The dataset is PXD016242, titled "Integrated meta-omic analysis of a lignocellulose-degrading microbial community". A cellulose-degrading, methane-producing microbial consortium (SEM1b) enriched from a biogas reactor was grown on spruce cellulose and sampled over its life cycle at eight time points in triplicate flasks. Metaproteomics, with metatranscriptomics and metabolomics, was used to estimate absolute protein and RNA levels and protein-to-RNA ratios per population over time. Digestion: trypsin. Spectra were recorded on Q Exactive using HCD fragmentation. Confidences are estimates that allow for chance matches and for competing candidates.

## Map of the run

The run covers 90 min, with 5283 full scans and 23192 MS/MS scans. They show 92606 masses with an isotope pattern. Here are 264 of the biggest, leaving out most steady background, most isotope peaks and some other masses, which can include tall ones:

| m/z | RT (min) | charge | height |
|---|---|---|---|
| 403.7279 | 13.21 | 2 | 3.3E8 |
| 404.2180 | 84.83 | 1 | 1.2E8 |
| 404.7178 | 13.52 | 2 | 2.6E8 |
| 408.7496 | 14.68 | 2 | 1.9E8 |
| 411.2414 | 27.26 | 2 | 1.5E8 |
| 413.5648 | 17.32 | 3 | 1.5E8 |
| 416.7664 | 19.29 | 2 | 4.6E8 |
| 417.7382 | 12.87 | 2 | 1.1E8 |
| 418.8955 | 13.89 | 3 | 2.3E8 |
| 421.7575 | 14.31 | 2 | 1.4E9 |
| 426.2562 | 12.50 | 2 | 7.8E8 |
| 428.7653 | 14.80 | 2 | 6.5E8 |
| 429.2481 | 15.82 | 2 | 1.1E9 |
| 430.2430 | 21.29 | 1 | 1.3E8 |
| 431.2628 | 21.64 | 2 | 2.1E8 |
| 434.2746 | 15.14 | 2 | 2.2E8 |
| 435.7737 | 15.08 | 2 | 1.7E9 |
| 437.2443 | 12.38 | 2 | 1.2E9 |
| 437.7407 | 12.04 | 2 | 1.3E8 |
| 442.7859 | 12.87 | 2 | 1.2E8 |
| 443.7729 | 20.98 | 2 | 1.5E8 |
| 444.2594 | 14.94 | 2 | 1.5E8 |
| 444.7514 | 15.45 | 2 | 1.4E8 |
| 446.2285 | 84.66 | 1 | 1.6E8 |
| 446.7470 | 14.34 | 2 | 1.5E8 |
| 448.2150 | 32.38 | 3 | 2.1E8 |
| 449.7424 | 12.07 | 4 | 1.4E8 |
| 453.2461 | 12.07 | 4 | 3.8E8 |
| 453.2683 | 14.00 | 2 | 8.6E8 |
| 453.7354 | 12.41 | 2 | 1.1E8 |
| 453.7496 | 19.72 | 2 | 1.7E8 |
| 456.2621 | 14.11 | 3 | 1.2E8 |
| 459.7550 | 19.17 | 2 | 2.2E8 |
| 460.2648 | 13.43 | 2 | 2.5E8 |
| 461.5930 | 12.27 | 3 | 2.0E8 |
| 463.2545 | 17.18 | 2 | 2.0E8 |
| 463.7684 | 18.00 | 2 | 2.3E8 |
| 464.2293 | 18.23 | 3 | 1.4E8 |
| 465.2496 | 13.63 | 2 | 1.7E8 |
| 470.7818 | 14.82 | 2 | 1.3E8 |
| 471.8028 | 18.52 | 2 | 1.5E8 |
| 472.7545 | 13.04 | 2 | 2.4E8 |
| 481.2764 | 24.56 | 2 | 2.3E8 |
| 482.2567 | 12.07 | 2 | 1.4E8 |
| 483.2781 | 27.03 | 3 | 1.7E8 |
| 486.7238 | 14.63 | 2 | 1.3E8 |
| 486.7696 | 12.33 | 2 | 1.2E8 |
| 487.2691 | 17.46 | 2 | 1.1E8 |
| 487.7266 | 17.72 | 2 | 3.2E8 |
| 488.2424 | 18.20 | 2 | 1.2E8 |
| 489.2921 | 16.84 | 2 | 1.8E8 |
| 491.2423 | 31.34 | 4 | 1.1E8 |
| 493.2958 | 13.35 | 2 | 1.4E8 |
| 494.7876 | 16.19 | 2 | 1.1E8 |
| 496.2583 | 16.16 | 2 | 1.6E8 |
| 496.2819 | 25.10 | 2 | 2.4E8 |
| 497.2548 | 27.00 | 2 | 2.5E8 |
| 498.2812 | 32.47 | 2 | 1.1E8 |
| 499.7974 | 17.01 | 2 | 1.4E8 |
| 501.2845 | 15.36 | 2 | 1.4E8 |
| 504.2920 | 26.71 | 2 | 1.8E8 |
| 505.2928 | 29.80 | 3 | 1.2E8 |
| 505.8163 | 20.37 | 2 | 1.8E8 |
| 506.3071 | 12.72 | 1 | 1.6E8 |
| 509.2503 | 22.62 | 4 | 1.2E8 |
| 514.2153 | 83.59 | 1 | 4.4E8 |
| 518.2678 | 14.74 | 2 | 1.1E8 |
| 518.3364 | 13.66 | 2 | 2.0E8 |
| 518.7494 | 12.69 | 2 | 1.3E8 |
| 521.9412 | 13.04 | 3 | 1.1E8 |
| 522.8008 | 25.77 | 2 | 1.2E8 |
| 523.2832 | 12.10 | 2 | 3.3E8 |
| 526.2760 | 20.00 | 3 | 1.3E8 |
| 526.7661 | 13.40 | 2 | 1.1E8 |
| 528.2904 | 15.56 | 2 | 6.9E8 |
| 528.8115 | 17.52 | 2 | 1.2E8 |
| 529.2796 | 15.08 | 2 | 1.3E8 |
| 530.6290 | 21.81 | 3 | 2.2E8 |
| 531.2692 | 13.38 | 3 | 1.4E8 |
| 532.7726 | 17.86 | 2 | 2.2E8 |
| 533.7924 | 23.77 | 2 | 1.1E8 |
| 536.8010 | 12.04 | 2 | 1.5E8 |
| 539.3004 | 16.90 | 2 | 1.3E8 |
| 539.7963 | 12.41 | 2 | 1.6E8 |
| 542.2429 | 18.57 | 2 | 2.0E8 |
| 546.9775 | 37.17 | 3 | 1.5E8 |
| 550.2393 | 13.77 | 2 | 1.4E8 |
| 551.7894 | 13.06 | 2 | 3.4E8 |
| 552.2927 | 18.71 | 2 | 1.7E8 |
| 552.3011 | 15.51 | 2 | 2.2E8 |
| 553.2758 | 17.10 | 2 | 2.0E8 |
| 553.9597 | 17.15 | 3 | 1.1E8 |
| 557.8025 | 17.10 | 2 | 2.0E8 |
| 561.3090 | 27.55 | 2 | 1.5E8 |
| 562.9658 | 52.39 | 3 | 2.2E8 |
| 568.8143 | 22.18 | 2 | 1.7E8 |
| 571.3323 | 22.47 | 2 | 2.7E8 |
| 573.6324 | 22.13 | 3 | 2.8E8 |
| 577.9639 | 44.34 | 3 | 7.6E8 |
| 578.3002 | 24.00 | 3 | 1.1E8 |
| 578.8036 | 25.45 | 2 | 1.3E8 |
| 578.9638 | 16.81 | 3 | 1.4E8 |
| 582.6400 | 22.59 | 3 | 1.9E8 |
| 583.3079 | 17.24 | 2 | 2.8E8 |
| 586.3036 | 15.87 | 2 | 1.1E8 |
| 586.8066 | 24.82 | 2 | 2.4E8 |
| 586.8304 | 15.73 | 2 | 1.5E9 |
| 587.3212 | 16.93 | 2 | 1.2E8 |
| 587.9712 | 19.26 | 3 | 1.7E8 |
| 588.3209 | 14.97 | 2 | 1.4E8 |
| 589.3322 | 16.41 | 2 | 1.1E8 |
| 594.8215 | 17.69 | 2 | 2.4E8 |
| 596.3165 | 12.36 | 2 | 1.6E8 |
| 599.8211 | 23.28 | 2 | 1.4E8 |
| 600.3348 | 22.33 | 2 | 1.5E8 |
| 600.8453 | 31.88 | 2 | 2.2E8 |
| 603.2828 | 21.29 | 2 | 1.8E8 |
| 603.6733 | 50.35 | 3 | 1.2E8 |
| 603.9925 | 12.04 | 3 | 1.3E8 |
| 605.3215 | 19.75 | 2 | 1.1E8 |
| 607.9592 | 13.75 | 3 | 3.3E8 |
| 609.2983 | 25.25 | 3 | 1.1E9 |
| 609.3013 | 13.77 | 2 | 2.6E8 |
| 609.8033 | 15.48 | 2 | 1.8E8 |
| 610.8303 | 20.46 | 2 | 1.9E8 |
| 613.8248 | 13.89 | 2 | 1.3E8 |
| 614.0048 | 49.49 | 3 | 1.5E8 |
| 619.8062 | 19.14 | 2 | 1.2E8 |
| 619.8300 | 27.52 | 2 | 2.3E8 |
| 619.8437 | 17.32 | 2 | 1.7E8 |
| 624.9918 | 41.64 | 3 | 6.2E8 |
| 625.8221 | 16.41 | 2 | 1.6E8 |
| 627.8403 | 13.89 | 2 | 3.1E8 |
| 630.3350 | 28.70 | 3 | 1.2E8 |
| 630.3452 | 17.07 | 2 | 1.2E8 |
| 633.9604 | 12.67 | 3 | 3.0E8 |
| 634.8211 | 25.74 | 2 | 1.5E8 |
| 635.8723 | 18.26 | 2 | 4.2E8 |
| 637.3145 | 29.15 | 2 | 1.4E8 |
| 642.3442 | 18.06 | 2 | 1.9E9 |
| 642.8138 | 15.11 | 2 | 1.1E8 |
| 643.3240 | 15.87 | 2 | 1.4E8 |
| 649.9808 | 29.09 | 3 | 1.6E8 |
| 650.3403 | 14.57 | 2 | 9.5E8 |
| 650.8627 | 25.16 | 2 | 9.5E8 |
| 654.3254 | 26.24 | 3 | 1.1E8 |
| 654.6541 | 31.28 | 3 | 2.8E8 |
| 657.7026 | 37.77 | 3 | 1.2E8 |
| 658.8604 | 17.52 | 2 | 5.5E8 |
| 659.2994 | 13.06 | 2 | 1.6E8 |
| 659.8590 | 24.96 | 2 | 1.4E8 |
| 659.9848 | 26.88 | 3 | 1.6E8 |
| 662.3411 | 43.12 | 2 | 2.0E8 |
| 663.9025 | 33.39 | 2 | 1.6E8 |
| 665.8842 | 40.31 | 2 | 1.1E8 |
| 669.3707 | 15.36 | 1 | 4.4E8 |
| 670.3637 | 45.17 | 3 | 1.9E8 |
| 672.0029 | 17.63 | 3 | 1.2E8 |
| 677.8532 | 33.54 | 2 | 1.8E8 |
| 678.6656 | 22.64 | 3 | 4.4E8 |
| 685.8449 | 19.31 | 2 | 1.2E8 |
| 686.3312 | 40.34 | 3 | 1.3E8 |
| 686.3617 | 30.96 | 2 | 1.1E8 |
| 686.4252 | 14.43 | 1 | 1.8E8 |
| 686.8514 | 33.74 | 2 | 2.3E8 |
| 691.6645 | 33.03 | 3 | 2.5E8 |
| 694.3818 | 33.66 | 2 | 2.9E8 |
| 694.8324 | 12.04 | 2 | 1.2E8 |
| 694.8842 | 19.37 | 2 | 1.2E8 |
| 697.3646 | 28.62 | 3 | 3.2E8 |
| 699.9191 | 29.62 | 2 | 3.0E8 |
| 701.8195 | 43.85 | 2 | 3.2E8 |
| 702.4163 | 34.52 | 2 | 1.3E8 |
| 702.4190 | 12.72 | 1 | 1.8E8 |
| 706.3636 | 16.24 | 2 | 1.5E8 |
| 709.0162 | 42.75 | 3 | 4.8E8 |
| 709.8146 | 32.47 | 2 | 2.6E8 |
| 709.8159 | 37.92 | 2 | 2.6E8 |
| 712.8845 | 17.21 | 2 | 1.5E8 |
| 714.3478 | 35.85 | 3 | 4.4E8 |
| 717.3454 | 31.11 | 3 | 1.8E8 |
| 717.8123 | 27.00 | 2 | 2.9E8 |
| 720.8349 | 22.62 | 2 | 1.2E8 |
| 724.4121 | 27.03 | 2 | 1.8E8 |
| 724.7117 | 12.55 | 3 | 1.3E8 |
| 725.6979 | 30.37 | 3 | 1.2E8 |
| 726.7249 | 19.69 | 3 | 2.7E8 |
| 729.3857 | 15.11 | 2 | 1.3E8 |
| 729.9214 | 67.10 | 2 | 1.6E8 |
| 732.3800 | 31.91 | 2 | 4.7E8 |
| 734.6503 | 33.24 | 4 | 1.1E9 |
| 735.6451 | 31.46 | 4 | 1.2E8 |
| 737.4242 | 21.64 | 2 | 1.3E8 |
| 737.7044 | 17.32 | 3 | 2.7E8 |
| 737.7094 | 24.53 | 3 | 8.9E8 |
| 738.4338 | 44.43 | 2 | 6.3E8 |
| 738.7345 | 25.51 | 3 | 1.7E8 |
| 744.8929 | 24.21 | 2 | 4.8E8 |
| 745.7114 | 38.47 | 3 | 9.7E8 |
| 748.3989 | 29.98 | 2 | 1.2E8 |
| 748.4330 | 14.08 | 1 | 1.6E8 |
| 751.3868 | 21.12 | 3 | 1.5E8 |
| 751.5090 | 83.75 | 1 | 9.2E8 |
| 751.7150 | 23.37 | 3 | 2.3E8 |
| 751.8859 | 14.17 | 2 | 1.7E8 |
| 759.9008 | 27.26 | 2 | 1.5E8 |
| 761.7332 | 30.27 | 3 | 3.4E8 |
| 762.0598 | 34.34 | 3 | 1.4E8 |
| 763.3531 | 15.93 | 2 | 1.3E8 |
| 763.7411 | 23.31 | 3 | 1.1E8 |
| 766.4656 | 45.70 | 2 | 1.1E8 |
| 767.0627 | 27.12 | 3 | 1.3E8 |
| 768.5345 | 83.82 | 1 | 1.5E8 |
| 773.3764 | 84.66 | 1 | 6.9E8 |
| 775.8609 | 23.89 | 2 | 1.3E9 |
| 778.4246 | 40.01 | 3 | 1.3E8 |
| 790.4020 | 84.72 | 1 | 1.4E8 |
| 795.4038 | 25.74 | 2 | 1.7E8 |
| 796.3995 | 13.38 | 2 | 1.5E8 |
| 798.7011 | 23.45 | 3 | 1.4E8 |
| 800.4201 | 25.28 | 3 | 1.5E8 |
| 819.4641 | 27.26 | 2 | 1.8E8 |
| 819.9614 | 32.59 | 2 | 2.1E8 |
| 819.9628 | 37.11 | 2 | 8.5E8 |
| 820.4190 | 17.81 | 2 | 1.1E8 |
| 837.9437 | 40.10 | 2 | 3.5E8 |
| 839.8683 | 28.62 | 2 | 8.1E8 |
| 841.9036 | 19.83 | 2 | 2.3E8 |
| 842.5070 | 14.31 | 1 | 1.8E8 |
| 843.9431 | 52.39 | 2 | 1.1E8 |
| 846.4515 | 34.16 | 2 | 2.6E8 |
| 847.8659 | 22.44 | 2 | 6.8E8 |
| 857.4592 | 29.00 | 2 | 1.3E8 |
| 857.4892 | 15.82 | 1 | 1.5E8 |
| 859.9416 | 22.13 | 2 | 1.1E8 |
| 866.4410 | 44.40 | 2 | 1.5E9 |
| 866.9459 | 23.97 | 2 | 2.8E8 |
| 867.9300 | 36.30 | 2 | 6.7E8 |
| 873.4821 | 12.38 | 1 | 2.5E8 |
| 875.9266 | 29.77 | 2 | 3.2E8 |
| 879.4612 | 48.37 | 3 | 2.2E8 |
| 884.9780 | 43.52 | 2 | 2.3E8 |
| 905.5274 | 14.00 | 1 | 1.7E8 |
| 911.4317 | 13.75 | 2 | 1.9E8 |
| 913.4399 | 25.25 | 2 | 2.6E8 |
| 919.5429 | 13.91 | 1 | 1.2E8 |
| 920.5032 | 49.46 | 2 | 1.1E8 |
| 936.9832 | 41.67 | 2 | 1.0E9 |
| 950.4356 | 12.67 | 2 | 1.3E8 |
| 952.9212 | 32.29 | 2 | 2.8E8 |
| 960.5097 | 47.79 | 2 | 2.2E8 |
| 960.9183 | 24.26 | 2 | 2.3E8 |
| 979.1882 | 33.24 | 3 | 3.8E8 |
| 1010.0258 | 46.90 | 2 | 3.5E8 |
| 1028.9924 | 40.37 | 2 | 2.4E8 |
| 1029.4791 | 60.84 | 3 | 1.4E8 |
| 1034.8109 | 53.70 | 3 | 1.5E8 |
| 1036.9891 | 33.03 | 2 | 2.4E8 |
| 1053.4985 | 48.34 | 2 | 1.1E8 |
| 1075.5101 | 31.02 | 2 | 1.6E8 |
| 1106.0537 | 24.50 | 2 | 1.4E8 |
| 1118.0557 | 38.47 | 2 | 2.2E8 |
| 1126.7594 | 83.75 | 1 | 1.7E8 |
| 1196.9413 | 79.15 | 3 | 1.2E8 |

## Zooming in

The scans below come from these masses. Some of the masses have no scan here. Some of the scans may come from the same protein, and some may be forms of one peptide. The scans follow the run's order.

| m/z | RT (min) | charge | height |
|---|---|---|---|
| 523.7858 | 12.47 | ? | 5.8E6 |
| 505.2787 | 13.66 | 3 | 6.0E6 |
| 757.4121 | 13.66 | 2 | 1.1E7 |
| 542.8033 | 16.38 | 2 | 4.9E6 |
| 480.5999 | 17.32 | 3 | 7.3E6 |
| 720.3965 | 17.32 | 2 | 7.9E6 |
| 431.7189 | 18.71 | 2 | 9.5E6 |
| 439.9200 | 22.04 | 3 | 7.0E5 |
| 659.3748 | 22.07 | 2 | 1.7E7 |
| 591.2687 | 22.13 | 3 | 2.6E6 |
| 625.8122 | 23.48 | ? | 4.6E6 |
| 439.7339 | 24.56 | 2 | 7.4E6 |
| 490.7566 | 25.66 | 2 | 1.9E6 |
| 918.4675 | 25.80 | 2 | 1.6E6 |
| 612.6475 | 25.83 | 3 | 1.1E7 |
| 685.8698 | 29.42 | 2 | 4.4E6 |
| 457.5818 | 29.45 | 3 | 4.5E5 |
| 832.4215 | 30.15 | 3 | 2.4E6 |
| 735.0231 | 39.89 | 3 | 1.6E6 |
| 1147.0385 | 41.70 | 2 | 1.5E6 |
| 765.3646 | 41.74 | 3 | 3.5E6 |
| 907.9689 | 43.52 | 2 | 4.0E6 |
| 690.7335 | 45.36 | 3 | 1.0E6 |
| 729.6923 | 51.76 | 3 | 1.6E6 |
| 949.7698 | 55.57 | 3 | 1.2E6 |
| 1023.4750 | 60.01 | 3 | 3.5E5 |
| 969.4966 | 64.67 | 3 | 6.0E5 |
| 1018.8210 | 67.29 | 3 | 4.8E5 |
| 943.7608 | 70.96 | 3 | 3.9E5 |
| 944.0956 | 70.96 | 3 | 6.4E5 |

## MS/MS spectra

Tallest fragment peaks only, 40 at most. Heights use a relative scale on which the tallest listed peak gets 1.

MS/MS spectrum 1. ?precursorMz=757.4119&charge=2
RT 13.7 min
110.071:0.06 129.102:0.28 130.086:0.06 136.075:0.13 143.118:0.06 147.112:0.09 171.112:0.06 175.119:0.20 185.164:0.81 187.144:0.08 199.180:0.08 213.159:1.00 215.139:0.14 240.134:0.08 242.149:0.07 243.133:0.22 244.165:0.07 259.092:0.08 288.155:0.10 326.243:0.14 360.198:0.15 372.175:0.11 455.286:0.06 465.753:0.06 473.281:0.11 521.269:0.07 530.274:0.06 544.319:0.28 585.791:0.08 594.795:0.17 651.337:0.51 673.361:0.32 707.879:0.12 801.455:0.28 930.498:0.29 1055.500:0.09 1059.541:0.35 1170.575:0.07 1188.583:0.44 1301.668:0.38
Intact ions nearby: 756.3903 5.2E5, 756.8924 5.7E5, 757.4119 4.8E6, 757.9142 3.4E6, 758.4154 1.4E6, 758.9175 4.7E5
Peaks accounted for: 175.119 y1, 360.198 y3, 473.281 y4, 544.319 y5, 673.361 y6, 801.455 y7, 930.498 y8, 465.753 y8++, 1059.541 y9, 530.274 y9++, 1188.583 y10, 594.795 y10++, 1301.668 y11, 651.337 y11++, 707.879 y12++, 213.159 b2, 326.243 b3, 455.286 b4, 1170.575 y10-H2O, 585.791 y10-H2O++, 185.164 a2, 215.139 int IE-CO, 243.133 int IE, 259.092 int EE, 372.175 int IEE
Likeliest peptide: VIIEEEKEALANR (prob. 99%)

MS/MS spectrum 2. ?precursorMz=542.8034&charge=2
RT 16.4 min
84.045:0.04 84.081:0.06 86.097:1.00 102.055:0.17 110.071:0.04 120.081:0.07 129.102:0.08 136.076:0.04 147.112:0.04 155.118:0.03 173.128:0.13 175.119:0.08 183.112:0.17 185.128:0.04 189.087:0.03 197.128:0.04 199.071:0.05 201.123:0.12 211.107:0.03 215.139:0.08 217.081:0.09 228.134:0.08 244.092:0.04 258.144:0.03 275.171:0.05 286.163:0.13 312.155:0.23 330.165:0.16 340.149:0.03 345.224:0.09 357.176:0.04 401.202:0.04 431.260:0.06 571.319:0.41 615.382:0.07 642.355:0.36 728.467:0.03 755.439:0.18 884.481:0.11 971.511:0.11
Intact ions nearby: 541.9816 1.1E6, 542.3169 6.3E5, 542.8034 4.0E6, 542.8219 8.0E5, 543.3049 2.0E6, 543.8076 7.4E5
Peaks accounted for: 175.119 y1, 345.224 y3, 571.319 y5, 286.163 y5++, 642.355 y6, 755.439 y7, 884.481 y8, 971.511 y9, 201.123 b2, 330.165 b3, 183.112 b2-H2O, 312.155 b3-H2O, 173.128 a2, 185.128 int IA, 189.087 int SE-CO, 199.071 int SE-H2O, 217.081 int SE, 401.202 int SEIA, 84.045 E-H2O immonium, 86.097 L/I immonium, 102.055 E immonium
Likeliest peptide: LSEIAPEGLR (prob. 99%)

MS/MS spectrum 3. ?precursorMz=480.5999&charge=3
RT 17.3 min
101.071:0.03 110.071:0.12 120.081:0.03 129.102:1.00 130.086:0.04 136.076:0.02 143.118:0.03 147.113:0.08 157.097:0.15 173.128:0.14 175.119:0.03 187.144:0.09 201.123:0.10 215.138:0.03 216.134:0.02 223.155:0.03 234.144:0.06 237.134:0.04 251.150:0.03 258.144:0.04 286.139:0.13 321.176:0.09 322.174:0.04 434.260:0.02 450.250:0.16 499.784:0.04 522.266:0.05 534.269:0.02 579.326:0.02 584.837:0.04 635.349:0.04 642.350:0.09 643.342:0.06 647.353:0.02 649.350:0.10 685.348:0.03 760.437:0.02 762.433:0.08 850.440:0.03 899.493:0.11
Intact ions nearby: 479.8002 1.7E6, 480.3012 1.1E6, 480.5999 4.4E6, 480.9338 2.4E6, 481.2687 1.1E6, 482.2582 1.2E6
Peaks accounted for: 147.113 y1, 234.144 y2, 321.176 y3, 434.260 y4, 649.350 y6, 762.433 y7, 899.493 y8, 450.250 y8++, 499.784 y9++, 584.837 y11++, 642.350 y12++, 157.097 b2, 130.086 y1-NH3, 216.134 y2-H2O, 129.102 a2, 173.128 int IS-CO, 201.123 int IS, 223.155 int HI-CO, 237.134 int VH, 251.150 int HI, 286.139 int DGL, 101.071 Q immonium, 110.071 H immonium
Likeliest peptide: GVDGLVHISQISSK (prob. 99%)

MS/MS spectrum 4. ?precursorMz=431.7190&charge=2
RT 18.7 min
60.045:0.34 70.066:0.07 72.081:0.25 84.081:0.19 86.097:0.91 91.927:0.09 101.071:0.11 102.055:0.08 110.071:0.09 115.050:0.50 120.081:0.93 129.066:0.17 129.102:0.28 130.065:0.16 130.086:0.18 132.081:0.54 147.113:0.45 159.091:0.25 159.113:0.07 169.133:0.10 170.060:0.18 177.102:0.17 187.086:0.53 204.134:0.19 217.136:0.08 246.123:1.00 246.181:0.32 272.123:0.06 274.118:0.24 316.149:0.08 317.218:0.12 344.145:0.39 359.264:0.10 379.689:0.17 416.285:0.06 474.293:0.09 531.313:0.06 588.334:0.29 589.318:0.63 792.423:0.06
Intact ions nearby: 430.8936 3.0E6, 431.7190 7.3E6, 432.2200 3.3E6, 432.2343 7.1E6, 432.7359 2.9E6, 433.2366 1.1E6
Peaks accounted for: 147.113 y1, 246.181 y2, 359.264 y3, 474.293 y4, 589.318 y5, 274.118 b2, 129.102 y1-H2O, 130.086 y1-NH3, 379.689 y6-NH3++, 60.045 a1, 246.123 a2, 344.145 int DDI, 72.081 V immonium, 84.081 K-NH3 immonium, 86.097 L/I immonium, 159.091 W immonium
Likeliest peptide: SWDDIVK (prob. 99%)
Likely interfering peptide: AGFGDVIGK (2+), giving 129.066 b2, 204.134 y2, 317.218 y3, 416.285 y4, 531.313 y5, 588.334 y6, 792.423 y8

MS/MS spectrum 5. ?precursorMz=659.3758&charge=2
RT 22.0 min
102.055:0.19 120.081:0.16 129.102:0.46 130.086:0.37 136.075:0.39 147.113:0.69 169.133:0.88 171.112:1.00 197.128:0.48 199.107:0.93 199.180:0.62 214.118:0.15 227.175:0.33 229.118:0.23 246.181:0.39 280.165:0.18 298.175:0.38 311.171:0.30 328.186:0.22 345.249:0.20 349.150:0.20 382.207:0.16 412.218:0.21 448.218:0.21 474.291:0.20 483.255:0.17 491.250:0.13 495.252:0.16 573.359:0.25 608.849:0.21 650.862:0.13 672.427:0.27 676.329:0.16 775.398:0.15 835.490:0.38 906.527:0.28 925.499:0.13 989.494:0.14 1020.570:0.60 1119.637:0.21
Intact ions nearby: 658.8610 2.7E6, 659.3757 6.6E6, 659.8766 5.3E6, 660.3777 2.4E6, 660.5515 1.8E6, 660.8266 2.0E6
Peaks accounted for: 147.113 y1, 246.181 y2, 345.249 y3, 474.291 y4, 573.359 y5, 672.427 y6, 835.490 y7, 906.527 y8, 1020.570 y9, 1119.637 y10, 608.849 y11++, 199.107 b2, 298.175 b3, 412.218 b4, 483.255 b5, 129.102 y1-H2O, 130.086 y1-NH3, 280.165 b3-H2O, 171.112 a2, 650.862 precursor-NH3++, 169.133 int PV-CO, 197.128 int PV, 214.118 int VN, 229.118 int VE, 311.171 int PVN, 328.186 int VVE, 349.150 int NAY, 382.207 int PVNA, 448.218 int VNAY, 491.250 int YVVE, 102.055 E immonium, 136.075 Y immonium
Likeliest peptide: TPVNAYVVEVVK (prob. 99%)

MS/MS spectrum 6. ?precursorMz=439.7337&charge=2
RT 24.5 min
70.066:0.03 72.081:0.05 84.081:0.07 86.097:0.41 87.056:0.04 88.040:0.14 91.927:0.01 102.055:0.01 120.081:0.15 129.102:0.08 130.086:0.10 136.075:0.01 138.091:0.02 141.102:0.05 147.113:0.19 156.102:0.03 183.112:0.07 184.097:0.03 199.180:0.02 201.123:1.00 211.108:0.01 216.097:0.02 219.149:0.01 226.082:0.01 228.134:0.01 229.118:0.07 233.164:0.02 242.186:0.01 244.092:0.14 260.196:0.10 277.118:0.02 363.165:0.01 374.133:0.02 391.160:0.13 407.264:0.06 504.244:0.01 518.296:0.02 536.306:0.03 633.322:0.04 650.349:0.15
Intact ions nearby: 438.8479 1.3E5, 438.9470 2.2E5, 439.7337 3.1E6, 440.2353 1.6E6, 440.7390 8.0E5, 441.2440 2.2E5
Peaks accounted for: 147.113 y1, 260.196 y2, 407.264 y3, 536.306 y4, 650.349 y5, 229.118 b2, 129.102 y1-H2O, 130.086 y1-NH3, 242.186 y2-H2O, 518.296 y4-H2O, 633.322 y5-NH3, 211.108 b2-H2O, 88.040 a1, 201.123 a2, 216.097 int NE-CO, 226.082 int NE-H2O, 228.134 int LN, 244.092 int NE, 277.118 int EF, 391.160 int NEF, 504.244 int LNEF, 84.081 K-NH3 immonium, 86.097 L/I immonium, 87.056 N immonium, 102.055 E immonium, 120.081 F immonium
Likeliest peptide: DLNEFLK (prob. 99%)

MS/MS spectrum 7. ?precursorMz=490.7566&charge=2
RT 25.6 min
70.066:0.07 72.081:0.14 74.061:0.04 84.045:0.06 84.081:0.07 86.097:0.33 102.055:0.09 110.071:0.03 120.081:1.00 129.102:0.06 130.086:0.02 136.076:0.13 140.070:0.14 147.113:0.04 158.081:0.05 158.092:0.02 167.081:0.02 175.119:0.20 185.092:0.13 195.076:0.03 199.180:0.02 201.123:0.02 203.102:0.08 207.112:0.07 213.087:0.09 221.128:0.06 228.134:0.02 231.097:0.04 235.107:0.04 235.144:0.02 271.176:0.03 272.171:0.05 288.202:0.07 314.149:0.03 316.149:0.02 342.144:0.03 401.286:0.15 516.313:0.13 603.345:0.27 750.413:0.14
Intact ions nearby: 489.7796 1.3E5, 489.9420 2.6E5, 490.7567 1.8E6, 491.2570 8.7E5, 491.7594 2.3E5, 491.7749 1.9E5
Peaks accounted for: 175.119 y1, 288.202 y2, 401.286 y3, 516.313 y4, 603.345 y5, 750.413 y6, 231.097 b2, 158.092 y1-NH3, 271.176 y2-NH3, 213.087 b2-H2O, 102.055 a1, 203.102 a2, 207.112 int FS-CO, 235.107 int FS, 316.149 int SDL, 74.061 T immonium, 84.045 E-H2O immonium, 86.097 L/I immonium, 120.081 F immonium
Likeliest peptide: ETFSDLLR (prob. 99%)

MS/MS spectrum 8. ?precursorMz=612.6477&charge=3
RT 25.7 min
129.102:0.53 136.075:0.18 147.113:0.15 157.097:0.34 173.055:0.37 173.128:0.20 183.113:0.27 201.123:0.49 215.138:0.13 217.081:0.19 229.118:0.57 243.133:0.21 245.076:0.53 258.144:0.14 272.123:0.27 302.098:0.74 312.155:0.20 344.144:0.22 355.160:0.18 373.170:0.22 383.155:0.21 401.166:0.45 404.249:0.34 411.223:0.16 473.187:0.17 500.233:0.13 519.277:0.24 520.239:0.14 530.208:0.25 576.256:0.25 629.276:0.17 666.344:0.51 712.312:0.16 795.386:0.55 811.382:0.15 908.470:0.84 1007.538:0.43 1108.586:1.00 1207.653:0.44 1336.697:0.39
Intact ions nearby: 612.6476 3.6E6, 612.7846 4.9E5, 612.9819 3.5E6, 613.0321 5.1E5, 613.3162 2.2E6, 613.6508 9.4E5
Peaks accounted for: 147.113 y1, 404.249 y3, 519.277 y4, 666.344 y5, 795.386 y6, 908.470 y7, 1007.538 y8, 1108.586 y9, 1207.653 y10, 1336.697 y11, 157.097 b2, 272.123 b3, 401.166 b4, 500.233 b5, 629.276 b6, 258.144 y2-H2O, 383.155 b4-H2O, 811.382 b8-H2O, 129.102 a2, 373.170 a4, 173.055 int GD, 173.128 int VT-CO, 183.113 int VT-H2O, 201.123 int VT, 215.138 int LE-CO, 217.081 int DE-CO, 229.118 int EV, 243.133 int LE, 245.076 int DE, 302.098 int GDE, 344.144 int DEV, 473.187 int DEVE, 520.239 int EFDK
Likeliest peptide: VGDEVEVTVLEFDKEK (prob. 99%)

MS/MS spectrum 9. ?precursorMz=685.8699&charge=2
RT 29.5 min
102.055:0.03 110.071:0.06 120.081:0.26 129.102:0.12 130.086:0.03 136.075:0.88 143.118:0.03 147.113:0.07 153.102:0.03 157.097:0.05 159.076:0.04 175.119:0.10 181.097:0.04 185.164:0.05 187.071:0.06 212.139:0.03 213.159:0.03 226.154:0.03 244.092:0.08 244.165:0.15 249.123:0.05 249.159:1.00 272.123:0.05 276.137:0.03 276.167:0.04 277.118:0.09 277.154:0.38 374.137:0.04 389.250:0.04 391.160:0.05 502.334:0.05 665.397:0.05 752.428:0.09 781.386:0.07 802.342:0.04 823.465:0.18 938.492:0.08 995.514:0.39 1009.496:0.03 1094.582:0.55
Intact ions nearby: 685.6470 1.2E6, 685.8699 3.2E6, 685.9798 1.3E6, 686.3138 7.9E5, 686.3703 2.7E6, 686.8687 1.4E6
Peaks accounted for: 175.119 y1, 276.167 y2, 389.250 y3, 502.334 y4, 665.397 y5, 752.428 y6, 823.465 y7, 938.492 y8, 995.514 y9, 1094.582 y10, 277.154 b2, 249.159 a2, 129.102 int VG-CO, 157.097 int VG, 159.076 int AS, 185.164 int IV-CO, 187.071 int DA, 213.159 int IV, 244.092 int GDA, 272.123 int VGD, 136.075 Y immonium
Likeliest peptide: YIVGDASYLLTR (prob. 99%)

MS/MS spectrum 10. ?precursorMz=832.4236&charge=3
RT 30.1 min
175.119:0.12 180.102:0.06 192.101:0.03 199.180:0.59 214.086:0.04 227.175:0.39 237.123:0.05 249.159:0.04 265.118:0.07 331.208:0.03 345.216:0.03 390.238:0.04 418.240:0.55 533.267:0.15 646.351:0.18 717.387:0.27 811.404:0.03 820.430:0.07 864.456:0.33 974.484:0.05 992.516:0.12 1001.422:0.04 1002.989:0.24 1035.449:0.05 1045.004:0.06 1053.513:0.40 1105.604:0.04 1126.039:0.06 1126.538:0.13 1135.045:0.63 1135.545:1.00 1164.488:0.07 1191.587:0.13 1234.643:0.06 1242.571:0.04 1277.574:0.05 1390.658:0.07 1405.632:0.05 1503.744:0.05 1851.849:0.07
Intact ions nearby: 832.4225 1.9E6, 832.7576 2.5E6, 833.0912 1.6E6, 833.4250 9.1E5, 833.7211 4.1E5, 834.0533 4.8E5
Peaks accounted for: 175.119 y1, 331.208 y3, 418.240 y4, 533.267 y5, 646.351 y6, 717.387 y7, 864.456 y8, 992.516 y9, 1105.604 y10, 1234.643 y11, 974.484 y17++, 1002.989 y18++, 1053.513 y19++, 1135.045 y20++, 1191.587 y21++, 227.175 b2, 390.238 b3, 1390.658 b12, 1503.744 b13, 1045.004 y19-NH3++, 1126.039 y20-H2O++, 1126.538 y20-NH3++, 199.180 a2, 237.123 int YT-CO, 265.118 int YT, 1135.545 y20++ M+1
Likeliest peptide: ILYTGNNVRDDELQFALDSGVR (prob. 99%)

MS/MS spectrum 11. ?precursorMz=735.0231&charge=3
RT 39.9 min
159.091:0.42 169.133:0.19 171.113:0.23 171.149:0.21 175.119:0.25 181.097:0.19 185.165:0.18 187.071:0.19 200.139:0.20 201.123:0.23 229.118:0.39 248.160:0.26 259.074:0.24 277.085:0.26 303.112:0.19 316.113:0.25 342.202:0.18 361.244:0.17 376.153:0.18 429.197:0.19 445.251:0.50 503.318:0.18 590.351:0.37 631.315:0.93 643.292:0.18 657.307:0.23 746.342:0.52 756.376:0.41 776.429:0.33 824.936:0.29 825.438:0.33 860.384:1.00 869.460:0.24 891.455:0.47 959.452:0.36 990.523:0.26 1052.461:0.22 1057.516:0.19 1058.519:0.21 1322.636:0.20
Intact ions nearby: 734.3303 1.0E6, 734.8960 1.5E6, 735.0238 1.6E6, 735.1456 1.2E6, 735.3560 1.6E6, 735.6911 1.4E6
Peaks accounted for: 175.119 y1, 445.251 y4, 631.315 y6, 746.342 y7, 860.384 y8, 959.452 y9, 171.113 b2, 429.197 b4, 657.307 b6, 756.376 b7, 869.460 b8, 187.071 int GE, 201.123 int EV-CO, 229.118 int EV, 259.074 int EM[+15.9949]-H2O, 277.085 int EM[+15.9949], 316.113 int GEE, 342.202 int EVL, 376.153 int VEM[+15.9949]
Likeliest peptide: IGEEVEVLVEM[+15.9949]VNDGEGNVR (prob. 99%)
Likely interfering peptide: VVKPFTDANPHITVEPTVVDWSAALTK (4+), giving 248.160 y2, 361.244 y3, 503.318 y5, 590.351 y6, 776.429 y7, 891.455 y8, 990.523 y9

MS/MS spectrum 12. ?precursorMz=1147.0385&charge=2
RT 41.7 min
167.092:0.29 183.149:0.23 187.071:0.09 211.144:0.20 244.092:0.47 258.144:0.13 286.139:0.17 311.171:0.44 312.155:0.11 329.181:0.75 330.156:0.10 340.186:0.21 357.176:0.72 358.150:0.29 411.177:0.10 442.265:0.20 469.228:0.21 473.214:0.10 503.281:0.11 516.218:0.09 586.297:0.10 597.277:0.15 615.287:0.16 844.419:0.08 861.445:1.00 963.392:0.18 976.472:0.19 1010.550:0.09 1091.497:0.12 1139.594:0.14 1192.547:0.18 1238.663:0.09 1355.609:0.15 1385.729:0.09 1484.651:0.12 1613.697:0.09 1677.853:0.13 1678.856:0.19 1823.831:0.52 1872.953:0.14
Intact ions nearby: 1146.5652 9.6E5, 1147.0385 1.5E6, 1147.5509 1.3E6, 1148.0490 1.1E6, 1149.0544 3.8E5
Peaks accounted for: 503.281 y4, 861.445 y7, 976.472 y8, 1091.497 y9, 1192.547 y10, 1355.609 y11, 1484.651 y12, 1613.697 y13, 1823.831 y15, 187.071 b2, 244.092 b3, 357.176 b4, 258.144 y2-H2O, 844.419 y7-NH3, 329.181 a4, 183.149 int IP-CO, 211.144 int IP, 286.139 int DGI, 340.186 int PLE, 469.228 int PLEE, 473.214 int PNFN, 586.297 int PNFNI
Likeliest peptide: ADGIIPLEEYTDDPNFNIEK (prob. 90%)

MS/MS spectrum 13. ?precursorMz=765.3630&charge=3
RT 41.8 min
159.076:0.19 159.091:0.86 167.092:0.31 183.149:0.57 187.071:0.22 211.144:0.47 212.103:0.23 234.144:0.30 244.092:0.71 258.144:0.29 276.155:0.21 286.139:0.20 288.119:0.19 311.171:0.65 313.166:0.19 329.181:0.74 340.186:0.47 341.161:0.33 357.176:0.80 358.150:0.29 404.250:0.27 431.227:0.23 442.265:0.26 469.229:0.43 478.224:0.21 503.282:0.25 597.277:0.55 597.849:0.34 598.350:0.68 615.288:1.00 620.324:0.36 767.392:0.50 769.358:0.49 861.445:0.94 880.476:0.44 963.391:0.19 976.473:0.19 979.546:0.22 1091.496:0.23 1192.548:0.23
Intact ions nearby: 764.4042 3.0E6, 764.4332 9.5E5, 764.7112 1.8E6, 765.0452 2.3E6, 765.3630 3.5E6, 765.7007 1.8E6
Peaks accounted for: 276.155 y2, 503.282 y4, 861.445 y7, 431.227 y7++, 976.473 y8, 1091.496 y9, 1192.548 y10, 187.071 b2, 244.092 b3, 357.176 b4, 258.144 y2-H2O, 159.076 a2, 329.181 a4, 286.139 int DGI, 340.186 int PLE, 469.229 int PLEE
Likeliest peptide: ADGIIPLEEYTDDPNFNIEK as its M+1 isotope (prob. 90%)

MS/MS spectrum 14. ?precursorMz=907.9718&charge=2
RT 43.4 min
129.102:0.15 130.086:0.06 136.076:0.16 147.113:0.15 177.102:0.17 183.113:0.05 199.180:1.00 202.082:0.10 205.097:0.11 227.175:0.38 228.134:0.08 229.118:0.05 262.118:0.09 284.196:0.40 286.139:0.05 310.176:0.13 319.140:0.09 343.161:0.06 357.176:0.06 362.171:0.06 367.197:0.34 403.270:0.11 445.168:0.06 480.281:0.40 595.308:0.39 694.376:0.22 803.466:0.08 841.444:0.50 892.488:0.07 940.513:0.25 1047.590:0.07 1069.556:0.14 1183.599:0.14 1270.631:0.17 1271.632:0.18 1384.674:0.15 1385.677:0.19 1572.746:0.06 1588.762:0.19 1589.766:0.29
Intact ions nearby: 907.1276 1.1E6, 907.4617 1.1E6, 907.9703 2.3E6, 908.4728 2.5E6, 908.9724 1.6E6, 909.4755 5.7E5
Peaks accounted for: 147.113 y1, 310.176 y2, 367.197 y3, 480.281 y4, 595.308 y5, 694.376 y6, 841.444 y7, 940.513 y8, 1069.556 y9, 1183.599 y10, 1270.631 y11, 1384.674 y12, 1588.762 y14, 227.175 b2, 284.196 b3, 129.102 y1-H2O, 130.086 y1-NH3, 199.180 a2, 177.102 int GF-CO, 202.082 int NS, 205.097 int GF, 229.118 int EV, 262.118 int FN, 286.139 int DLG, 319.140 int GFN, 343.161 int NEV, 362.171 int FVD, 445.168 int NSNE, 136.076 Y immonium, 1271.632 y11 M+1, 1385.677 y12 M+1, 1589.766 y14 M+1
Likeliest peptide: IIGFNSNEVFVDLGYK (prob. 99%)

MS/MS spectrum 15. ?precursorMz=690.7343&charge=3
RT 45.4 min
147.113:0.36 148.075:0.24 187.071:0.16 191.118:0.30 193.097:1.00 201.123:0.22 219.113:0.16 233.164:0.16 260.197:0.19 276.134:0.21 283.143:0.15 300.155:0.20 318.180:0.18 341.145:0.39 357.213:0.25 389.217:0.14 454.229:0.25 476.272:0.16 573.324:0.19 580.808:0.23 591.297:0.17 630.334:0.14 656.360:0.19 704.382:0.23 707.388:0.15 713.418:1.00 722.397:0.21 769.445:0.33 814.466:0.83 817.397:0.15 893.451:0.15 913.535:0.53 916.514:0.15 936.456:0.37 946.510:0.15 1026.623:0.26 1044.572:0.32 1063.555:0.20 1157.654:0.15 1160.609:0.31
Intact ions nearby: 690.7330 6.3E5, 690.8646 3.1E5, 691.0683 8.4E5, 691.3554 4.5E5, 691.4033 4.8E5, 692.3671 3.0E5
Peaks accounted for: 147.113 y1, 260.197 y2, 713.418 y6, 357.213 y6++, 814.466 y7, 913.535 y8, 1026.623 y9, 656.360 b6, 769.445 b7, 916.514 b8, 1044.572 b9, 1157.654 b10, 187.071 int GE, 201.123 int VT, 276.134 int FQ, 300.155 int GEL, 341.145 int PQD, 389.217 int LFQ, 454.229 int PQDL
Likeliest peptide: LKEVGELFQLVTPQDLLK (prob. 99%)

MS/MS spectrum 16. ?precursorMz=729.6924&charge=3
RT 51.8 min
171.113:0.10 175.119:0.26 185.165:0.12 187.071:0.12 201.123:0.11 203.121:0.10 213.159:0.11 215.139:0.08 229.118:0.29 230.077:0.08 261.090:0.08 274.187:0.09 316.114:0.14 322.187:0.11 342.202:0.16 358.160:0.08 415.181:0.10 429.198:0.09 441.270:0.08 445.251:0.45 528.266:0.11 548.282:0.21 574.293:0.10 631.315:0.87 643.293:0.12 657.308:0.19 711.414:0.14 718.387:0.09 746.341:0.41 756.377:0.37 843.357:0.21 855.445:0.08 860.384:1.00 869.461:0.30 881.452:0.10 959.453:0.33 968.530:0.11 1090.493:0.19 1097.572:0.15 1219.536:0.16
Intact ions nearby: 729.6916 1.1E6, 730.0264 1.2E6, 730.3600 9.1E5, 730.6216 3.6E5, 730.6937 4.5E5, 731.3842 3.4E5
Against scan 11, the neutral mass is about 15.99 Da lighter. The peaks in common include that scan's b7, b8, y1, y4, y6, y7, y8 and y9.
Peaks accounted for: 175.119 y1, 274.187 y2, 445.251 y4, 574.293 y5, 631.315 y6, 746.341 y7, 860.384 y8, 959.453 y9, 1090.493 y10, 1219.536 y11, 171.113 b2, 429.198 b4, 528.266 b5, 657.308 b6, 756.377 b7, 869.461 b8, 968.530 b9, 1097.572 b10, 843.357 y8-NH3, 185.165 int VL-CO, 187.071 int GE, 201.123 int EV-CO, 213.159 int VL, 229.118 int EV, 230.077 int ND, 261.090 int EM, 316.114 int GEE, 342.202 int EVL, 358.160 int EEV, 415.181 int GEEV, 441.270 int VEVL
Likeliest peptide: IGEEVEVLVEMVNDGEGNVR (prob. 99%)

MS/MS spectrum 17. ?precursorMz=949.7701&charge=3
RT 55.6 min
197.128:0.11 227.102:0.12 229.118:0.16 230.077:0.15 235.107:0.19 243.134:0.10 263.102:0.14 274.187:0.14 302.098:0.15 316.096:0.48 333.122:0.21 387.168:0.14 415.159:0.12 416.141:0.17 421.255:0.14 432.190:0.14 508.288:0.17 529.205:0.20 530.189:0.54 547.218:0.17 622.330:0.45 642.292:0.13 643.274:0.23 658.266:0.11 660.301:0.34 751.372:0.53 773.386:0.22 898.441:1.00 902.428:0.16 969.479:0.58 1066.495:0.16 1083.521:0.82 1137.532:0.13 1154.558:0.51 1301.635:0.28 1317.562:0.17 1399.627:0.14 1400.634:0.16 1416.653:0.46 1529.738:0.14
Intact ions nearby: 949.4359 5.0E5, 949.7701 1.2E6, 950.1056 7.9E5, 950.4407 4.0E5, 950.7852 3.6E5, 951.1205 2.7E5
Peaks accounted for: 274.187 y2, 421.255 y3, 508.288 y4, 622.330 y5, 751.372 y6, 898.441 y7, 969.479 y8, 1083.521 y9, 1154.558 y10, 1301.635 y11, 1416.653 y12, 1529.738 y13, 333.122 b3, 432.190 b4, 547.218 b5, 660.301 b6, 773.386 b7, 902.428 b8, 1317.562 b12, 1066.495 y9-NH3, 1137.532 y10-NH3, 1399.627 y12-NH3, 316.096 b3-NH3, 529.205 b5-H2O, 530.189 b5-NH3, 642.292 b6-H2O, 643.274 b6-NH3, 229.118 int DI, 230.077 int ND, 235.107 int SF, 243.134 int LE, 263.102 int DF, 302.098 int DGE, 416.141 int ENDG, 1400.634 y12-NH3 M+1
Likeliest peptide: QGM[+15.9949]VDILENDGEIDFANAFENSFVR as its M+1 isotope (prob. 99%)

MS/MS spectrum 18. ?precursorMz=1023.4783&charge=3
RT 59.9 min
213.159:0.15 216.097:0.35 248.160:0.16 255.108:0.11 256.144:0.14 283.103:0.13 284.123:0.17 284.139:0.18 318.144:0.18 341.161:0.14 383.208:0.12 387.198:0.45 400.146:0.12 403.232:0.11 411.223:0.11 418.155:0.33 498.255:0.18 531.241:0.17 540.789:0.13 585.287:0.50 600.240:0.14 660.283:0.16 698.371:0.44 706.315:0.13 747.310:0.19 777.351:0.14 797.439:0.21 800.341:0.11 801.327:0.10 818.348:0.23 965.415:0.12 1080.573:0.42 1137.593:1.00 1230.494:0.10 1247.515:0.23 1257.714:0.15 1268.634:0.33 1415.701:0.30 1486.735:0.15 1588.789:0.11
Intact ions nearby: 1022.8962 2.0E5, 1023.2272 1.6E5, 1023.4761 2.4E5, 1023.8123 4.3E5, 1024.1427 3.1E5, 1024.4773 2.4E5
Peaks accounted for: 387.198 y3, 706.315 y6, 777.351 y7
Likeliest peptide: ILEEEGSGIDAVSPGEIYTALM[+15.9949]AGFDPDR (prob. 55%); else other (prob. 45%)

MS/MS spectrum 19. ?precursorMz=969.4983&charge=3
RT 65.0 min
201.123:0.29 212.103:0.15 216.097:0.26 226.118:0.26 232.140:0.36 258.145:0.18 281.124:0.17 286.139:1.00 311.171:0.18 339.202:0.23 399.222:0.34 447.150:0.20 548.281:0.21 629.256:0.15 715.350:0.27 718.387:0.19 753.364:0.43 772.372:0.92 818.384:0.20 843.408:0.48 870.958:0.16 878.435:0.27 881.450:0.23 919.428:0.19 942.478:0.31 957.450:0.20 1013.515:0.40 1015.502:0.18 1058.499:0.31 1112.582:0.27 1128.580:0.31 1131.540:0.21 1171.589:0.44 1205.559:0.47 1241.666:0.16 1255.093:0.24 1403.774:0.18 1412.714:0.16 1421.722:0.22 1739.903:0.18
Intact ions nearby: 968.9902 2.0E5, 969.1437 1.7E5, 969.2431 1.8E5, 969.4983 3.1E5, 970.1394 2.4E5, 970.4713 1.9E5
Peaks accounted for: 878.435 y7, 1128.580 y9, 1241.666 y10, 1739.903 y16, 201.123 b2
Likeliest peptide: SLTDFGAFVDIGGVDGLIHISELSWTR as its M+1 isotope (prob. 60%); else other (prob. 40%)

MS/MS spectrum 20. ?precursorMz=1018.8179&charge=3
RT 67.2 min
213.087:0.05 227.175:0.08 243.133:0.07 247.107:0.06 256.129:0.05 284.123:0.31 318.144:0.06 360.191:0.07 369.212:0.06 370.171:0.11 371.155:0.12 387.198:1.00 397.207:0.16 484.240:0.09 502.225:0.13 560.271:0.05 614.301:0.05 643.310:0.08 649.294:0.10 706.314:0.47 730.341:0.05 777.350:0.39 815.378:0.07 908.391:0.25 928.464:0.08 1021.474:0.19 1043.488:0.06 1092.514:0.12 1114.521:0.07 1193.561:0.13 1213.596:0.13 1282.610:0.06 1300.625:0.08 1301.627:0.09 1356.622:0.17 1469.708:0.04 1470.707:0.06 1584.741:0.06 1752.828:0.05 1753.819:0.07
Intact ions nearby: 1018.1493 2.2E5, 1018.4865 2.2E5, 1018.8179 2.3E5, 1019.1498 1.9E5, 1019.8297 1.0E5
Peaks accounted for: 387.198 y3, 502.225 y4, 649.294 y5, 706.314 y6, 777.350 y7, 908.391 y8, 1021.474 y9, 1092.514 y10, 1193.561 y11, 1356.622 y12, 1469.708 y13, 1752.828 y16, 227.175 b2, 614.301 b5, 815.378 b8, 928.464 b9, 1043.488 b10, 1114.521 b11, 1213.596 b12, 1300.625 b13, 370.171 y3-NH3, 1282.610 b13-H2O, 213.087 int DP, 243.133 int LE, 284.123 int PGE, 371.155 int SPGE, 397.207 int PGEI, 560.271 int PGEIY, 1301.627 b13 M+1, 1470.707 y13 M+1, 1753.819 y16 M+1
Likeliest peptide: ILEEEGSGIDAVSPGEIYTALMAGFDPDR as its M+2 isotope (prob. 99%)

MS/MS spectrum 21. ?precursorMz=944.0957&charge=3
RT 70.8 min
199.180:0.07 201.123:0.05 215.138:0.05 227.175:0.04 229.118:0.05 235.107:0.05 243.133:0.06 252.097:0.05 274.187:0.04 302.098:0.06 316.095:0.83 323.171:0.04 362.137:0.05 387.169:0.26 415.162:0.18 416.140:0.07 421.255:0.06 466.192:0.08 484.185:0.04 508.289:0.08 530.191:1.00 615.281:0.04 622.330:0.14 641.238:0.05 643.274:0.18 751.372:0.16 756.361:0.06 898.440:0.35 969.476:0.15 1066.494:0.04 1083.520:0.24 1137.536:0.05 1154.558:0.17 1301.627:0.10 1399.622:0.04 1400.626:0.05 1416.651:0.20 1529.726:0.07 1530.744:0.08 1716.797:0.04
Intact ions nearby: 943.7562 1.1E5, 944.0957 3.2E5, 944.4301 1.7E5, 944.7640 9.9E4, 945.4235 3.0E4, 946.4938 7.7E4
Peaks accounted for: 274.187 y2, 421.255 y3, 508.289 y4, 622.330 y5, 751.372 y6, 898.440 y7, 969.476 y8, 1083.520 y9, 1154.558 y10, 1301.627 y11, 1416.651 y12, 1529.726 y13, 1066.494 y9-NH3, 1137.536 y10-NH3, 1399.622 y12-NH3, 756.361 y13-H2O++, 302.098 int DGE, 416.140 int ENDG, 1400.626 y12-NH3 M+1
Likeliest peptide: QGMVDILENDGEIDFANAFENSFVR (prob. 90%)

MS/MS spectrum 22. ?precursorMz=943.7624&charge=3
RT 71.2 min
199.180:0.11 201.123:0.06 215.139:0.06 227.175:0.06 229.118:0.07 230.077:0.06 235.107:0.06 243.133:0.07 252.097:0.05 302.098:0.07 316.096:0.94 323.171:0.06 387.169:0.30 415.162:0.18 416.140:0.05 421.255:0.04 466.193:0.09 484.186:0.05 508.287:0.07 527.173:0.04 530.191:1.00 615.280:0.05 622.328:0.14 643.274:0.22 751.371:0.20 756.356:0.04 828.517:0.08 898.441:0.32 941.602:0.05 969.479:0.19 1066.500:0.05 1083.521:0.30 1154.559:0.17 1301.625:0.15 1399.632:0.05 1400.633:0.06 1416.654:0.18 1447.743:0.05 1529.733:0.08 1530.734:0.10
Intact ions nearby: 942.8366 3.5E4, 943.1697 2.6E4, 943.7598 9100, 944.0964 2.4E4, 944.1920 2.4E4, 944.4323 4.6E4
Compared with scan 21, the neutral mass is about 1.00 Da lighter. The peaks in common include scan 21's y6, y7, y8, y9, y10, y11, y12 and y13.
Peaks accounted for: 421.255 y3, 508.287 y4, 622.328 y5, 751.371 y6, 898.441 y7, 969.479 y8, 1083.521 y9, 1154.559 y10, 1301.625 y11, 1416.654 y12, 1529.733 y13, 316.096 b3, 415.162 b4, 530.191 b5, 643.274 b6, 756.356 b7, 1066.500 y9-NH3, 1399.632 y12-NH3, 252.097 b3-CH4SO, 466.193 b5-CH4SO, 387.169 a4, 615.280 a6, 199.180 int IL-CO, 201.123 int DI-CO, 215.139 int LE-CO, 227.175 int IL, 229.118 int DI, 230.077 int ND, 235.107 int SF, 243.133 int LE, 302.098 int DGE, 416.140 int ENDG, 1400.633 y12-NH3 M+1, 1530.734 y13 M+1
Likeliest peptide: [-17.0265]-QGM[+15.9949]VDILENDGEIDFANAFENSFVR (prob. 99%)

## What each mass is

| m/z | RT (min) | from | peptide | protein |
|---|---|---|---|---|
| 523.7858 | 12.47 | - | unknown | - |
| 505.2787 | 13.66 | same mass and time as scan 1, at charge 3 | VIIEEEKEALANR | ispH |
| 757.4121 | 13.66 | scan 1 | VIIEEEKEALANR | ispH |
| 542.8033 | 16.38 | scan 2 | LSEIAPEGLR | lysA |
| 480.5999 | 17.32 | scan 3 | GVDGLVHISQISSK | ispH |
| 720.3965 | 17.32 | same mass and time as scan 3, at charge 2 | GVDGLVHISQISSK | ispH |
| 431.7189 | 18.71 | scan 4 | SWDDIVK | ispH |
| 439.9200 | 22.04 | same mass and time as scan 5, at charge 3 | TPVNAYVVEVVK | ispH |
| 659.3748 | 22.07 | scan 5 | TPVNAYVVEVVK | ispH |
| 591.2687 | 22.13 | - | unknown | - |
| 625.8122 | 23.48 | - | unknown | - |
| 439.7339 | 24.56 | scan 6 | DLNEFLK | ispH |
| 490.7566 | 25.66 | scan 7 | ETFSDLLR | lysA |
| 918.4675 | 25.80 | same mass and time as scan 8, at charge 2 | VGDEVEVTVLEFDKEK | ispH |
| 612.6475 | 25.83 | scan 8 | VGDEVEVTVLEFDKEK | ispH |
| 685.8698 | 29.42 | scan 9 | YIVGDASYLLTR | lysA |
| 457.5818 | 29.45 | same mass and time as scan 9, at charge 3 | YIVGDASYLLTR | lysA |
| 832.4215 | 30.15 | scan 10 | ILYTGNNVRDDELQFALDSGVR | lysA |
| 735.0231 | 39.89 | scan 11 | IGEEVEVLVEM[+15.9949]VNDGEGNVR | ispH |
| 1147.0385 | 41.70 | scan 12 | ADGIIPLEEYTDDPNFNIEK | ispH |
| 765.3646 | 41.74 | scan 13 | ADGIIPLEEYTDDPNFNIEK as its M+1 isotope | ispH |
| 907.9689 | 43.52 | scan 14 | IIGFNSNEVFVDLGYK | ispH |
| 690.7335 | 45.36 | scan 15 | LKEVGELFQLVTPQDLLK | clpX |
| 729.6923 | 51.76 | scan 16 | IGEEVEVLVEMVNDGEGNVR | ispH |
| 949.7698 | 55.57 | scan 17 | QGM[+15.9949]VDILENDGEIDFANAFENSFVR as its M+1 isotope | ispH |
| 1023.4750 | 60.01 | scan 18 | ILEEEGSGIDAVSPGEIYTALM[+15.9949]AGFDPDR (uncertain) | lysA, if the peptide is right |
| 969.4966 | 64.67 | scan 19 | SLTDFGAFVDIGGVDGLIHISELSWTR as its M+1 isotope (uncertain) | ispH, if the peptide is right |
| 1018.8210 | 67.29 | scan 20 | ILEEEGSGIDAVSPGEIYTALMAGFDPDR as its M+2 isotope | lysA |
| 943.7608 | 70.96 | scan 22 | [-17.0265]-QGM[+15.9949]VDILENDGEIDFANAFENSFVR | ispH |
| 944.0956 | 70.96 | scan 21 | QGMVDILENDGEIDFANAFENSFVR | ispH |

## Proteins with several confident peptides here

- Scans 1, 3, 4, 5, 6, 8, 11, 12, 13, 14, 16, 17, 21 and 22: 10 peptides of 4-hydroxy-3-methylbut-2-enyl diphosphate reductase (ispH, A3DDC0, Acetivibrio thermocellus). These scans cover residues 282-306, 317-352, 356-375, 386-392, 398-409, 435-441, 464-476, 529-544 and 591-604 of its 694 residues. Scan 19 may belong here too.
- Scans 2, 7, 9, 10 and 20: 5 peptides of Diaminopimelate decarboxylase (lysA, O27390, Methanothermobacter thermautotrophicus). These scans cover residues 74-124, 136-145, 285-296 and 410-417 of its 428 residues. Scan 18 may belong here too.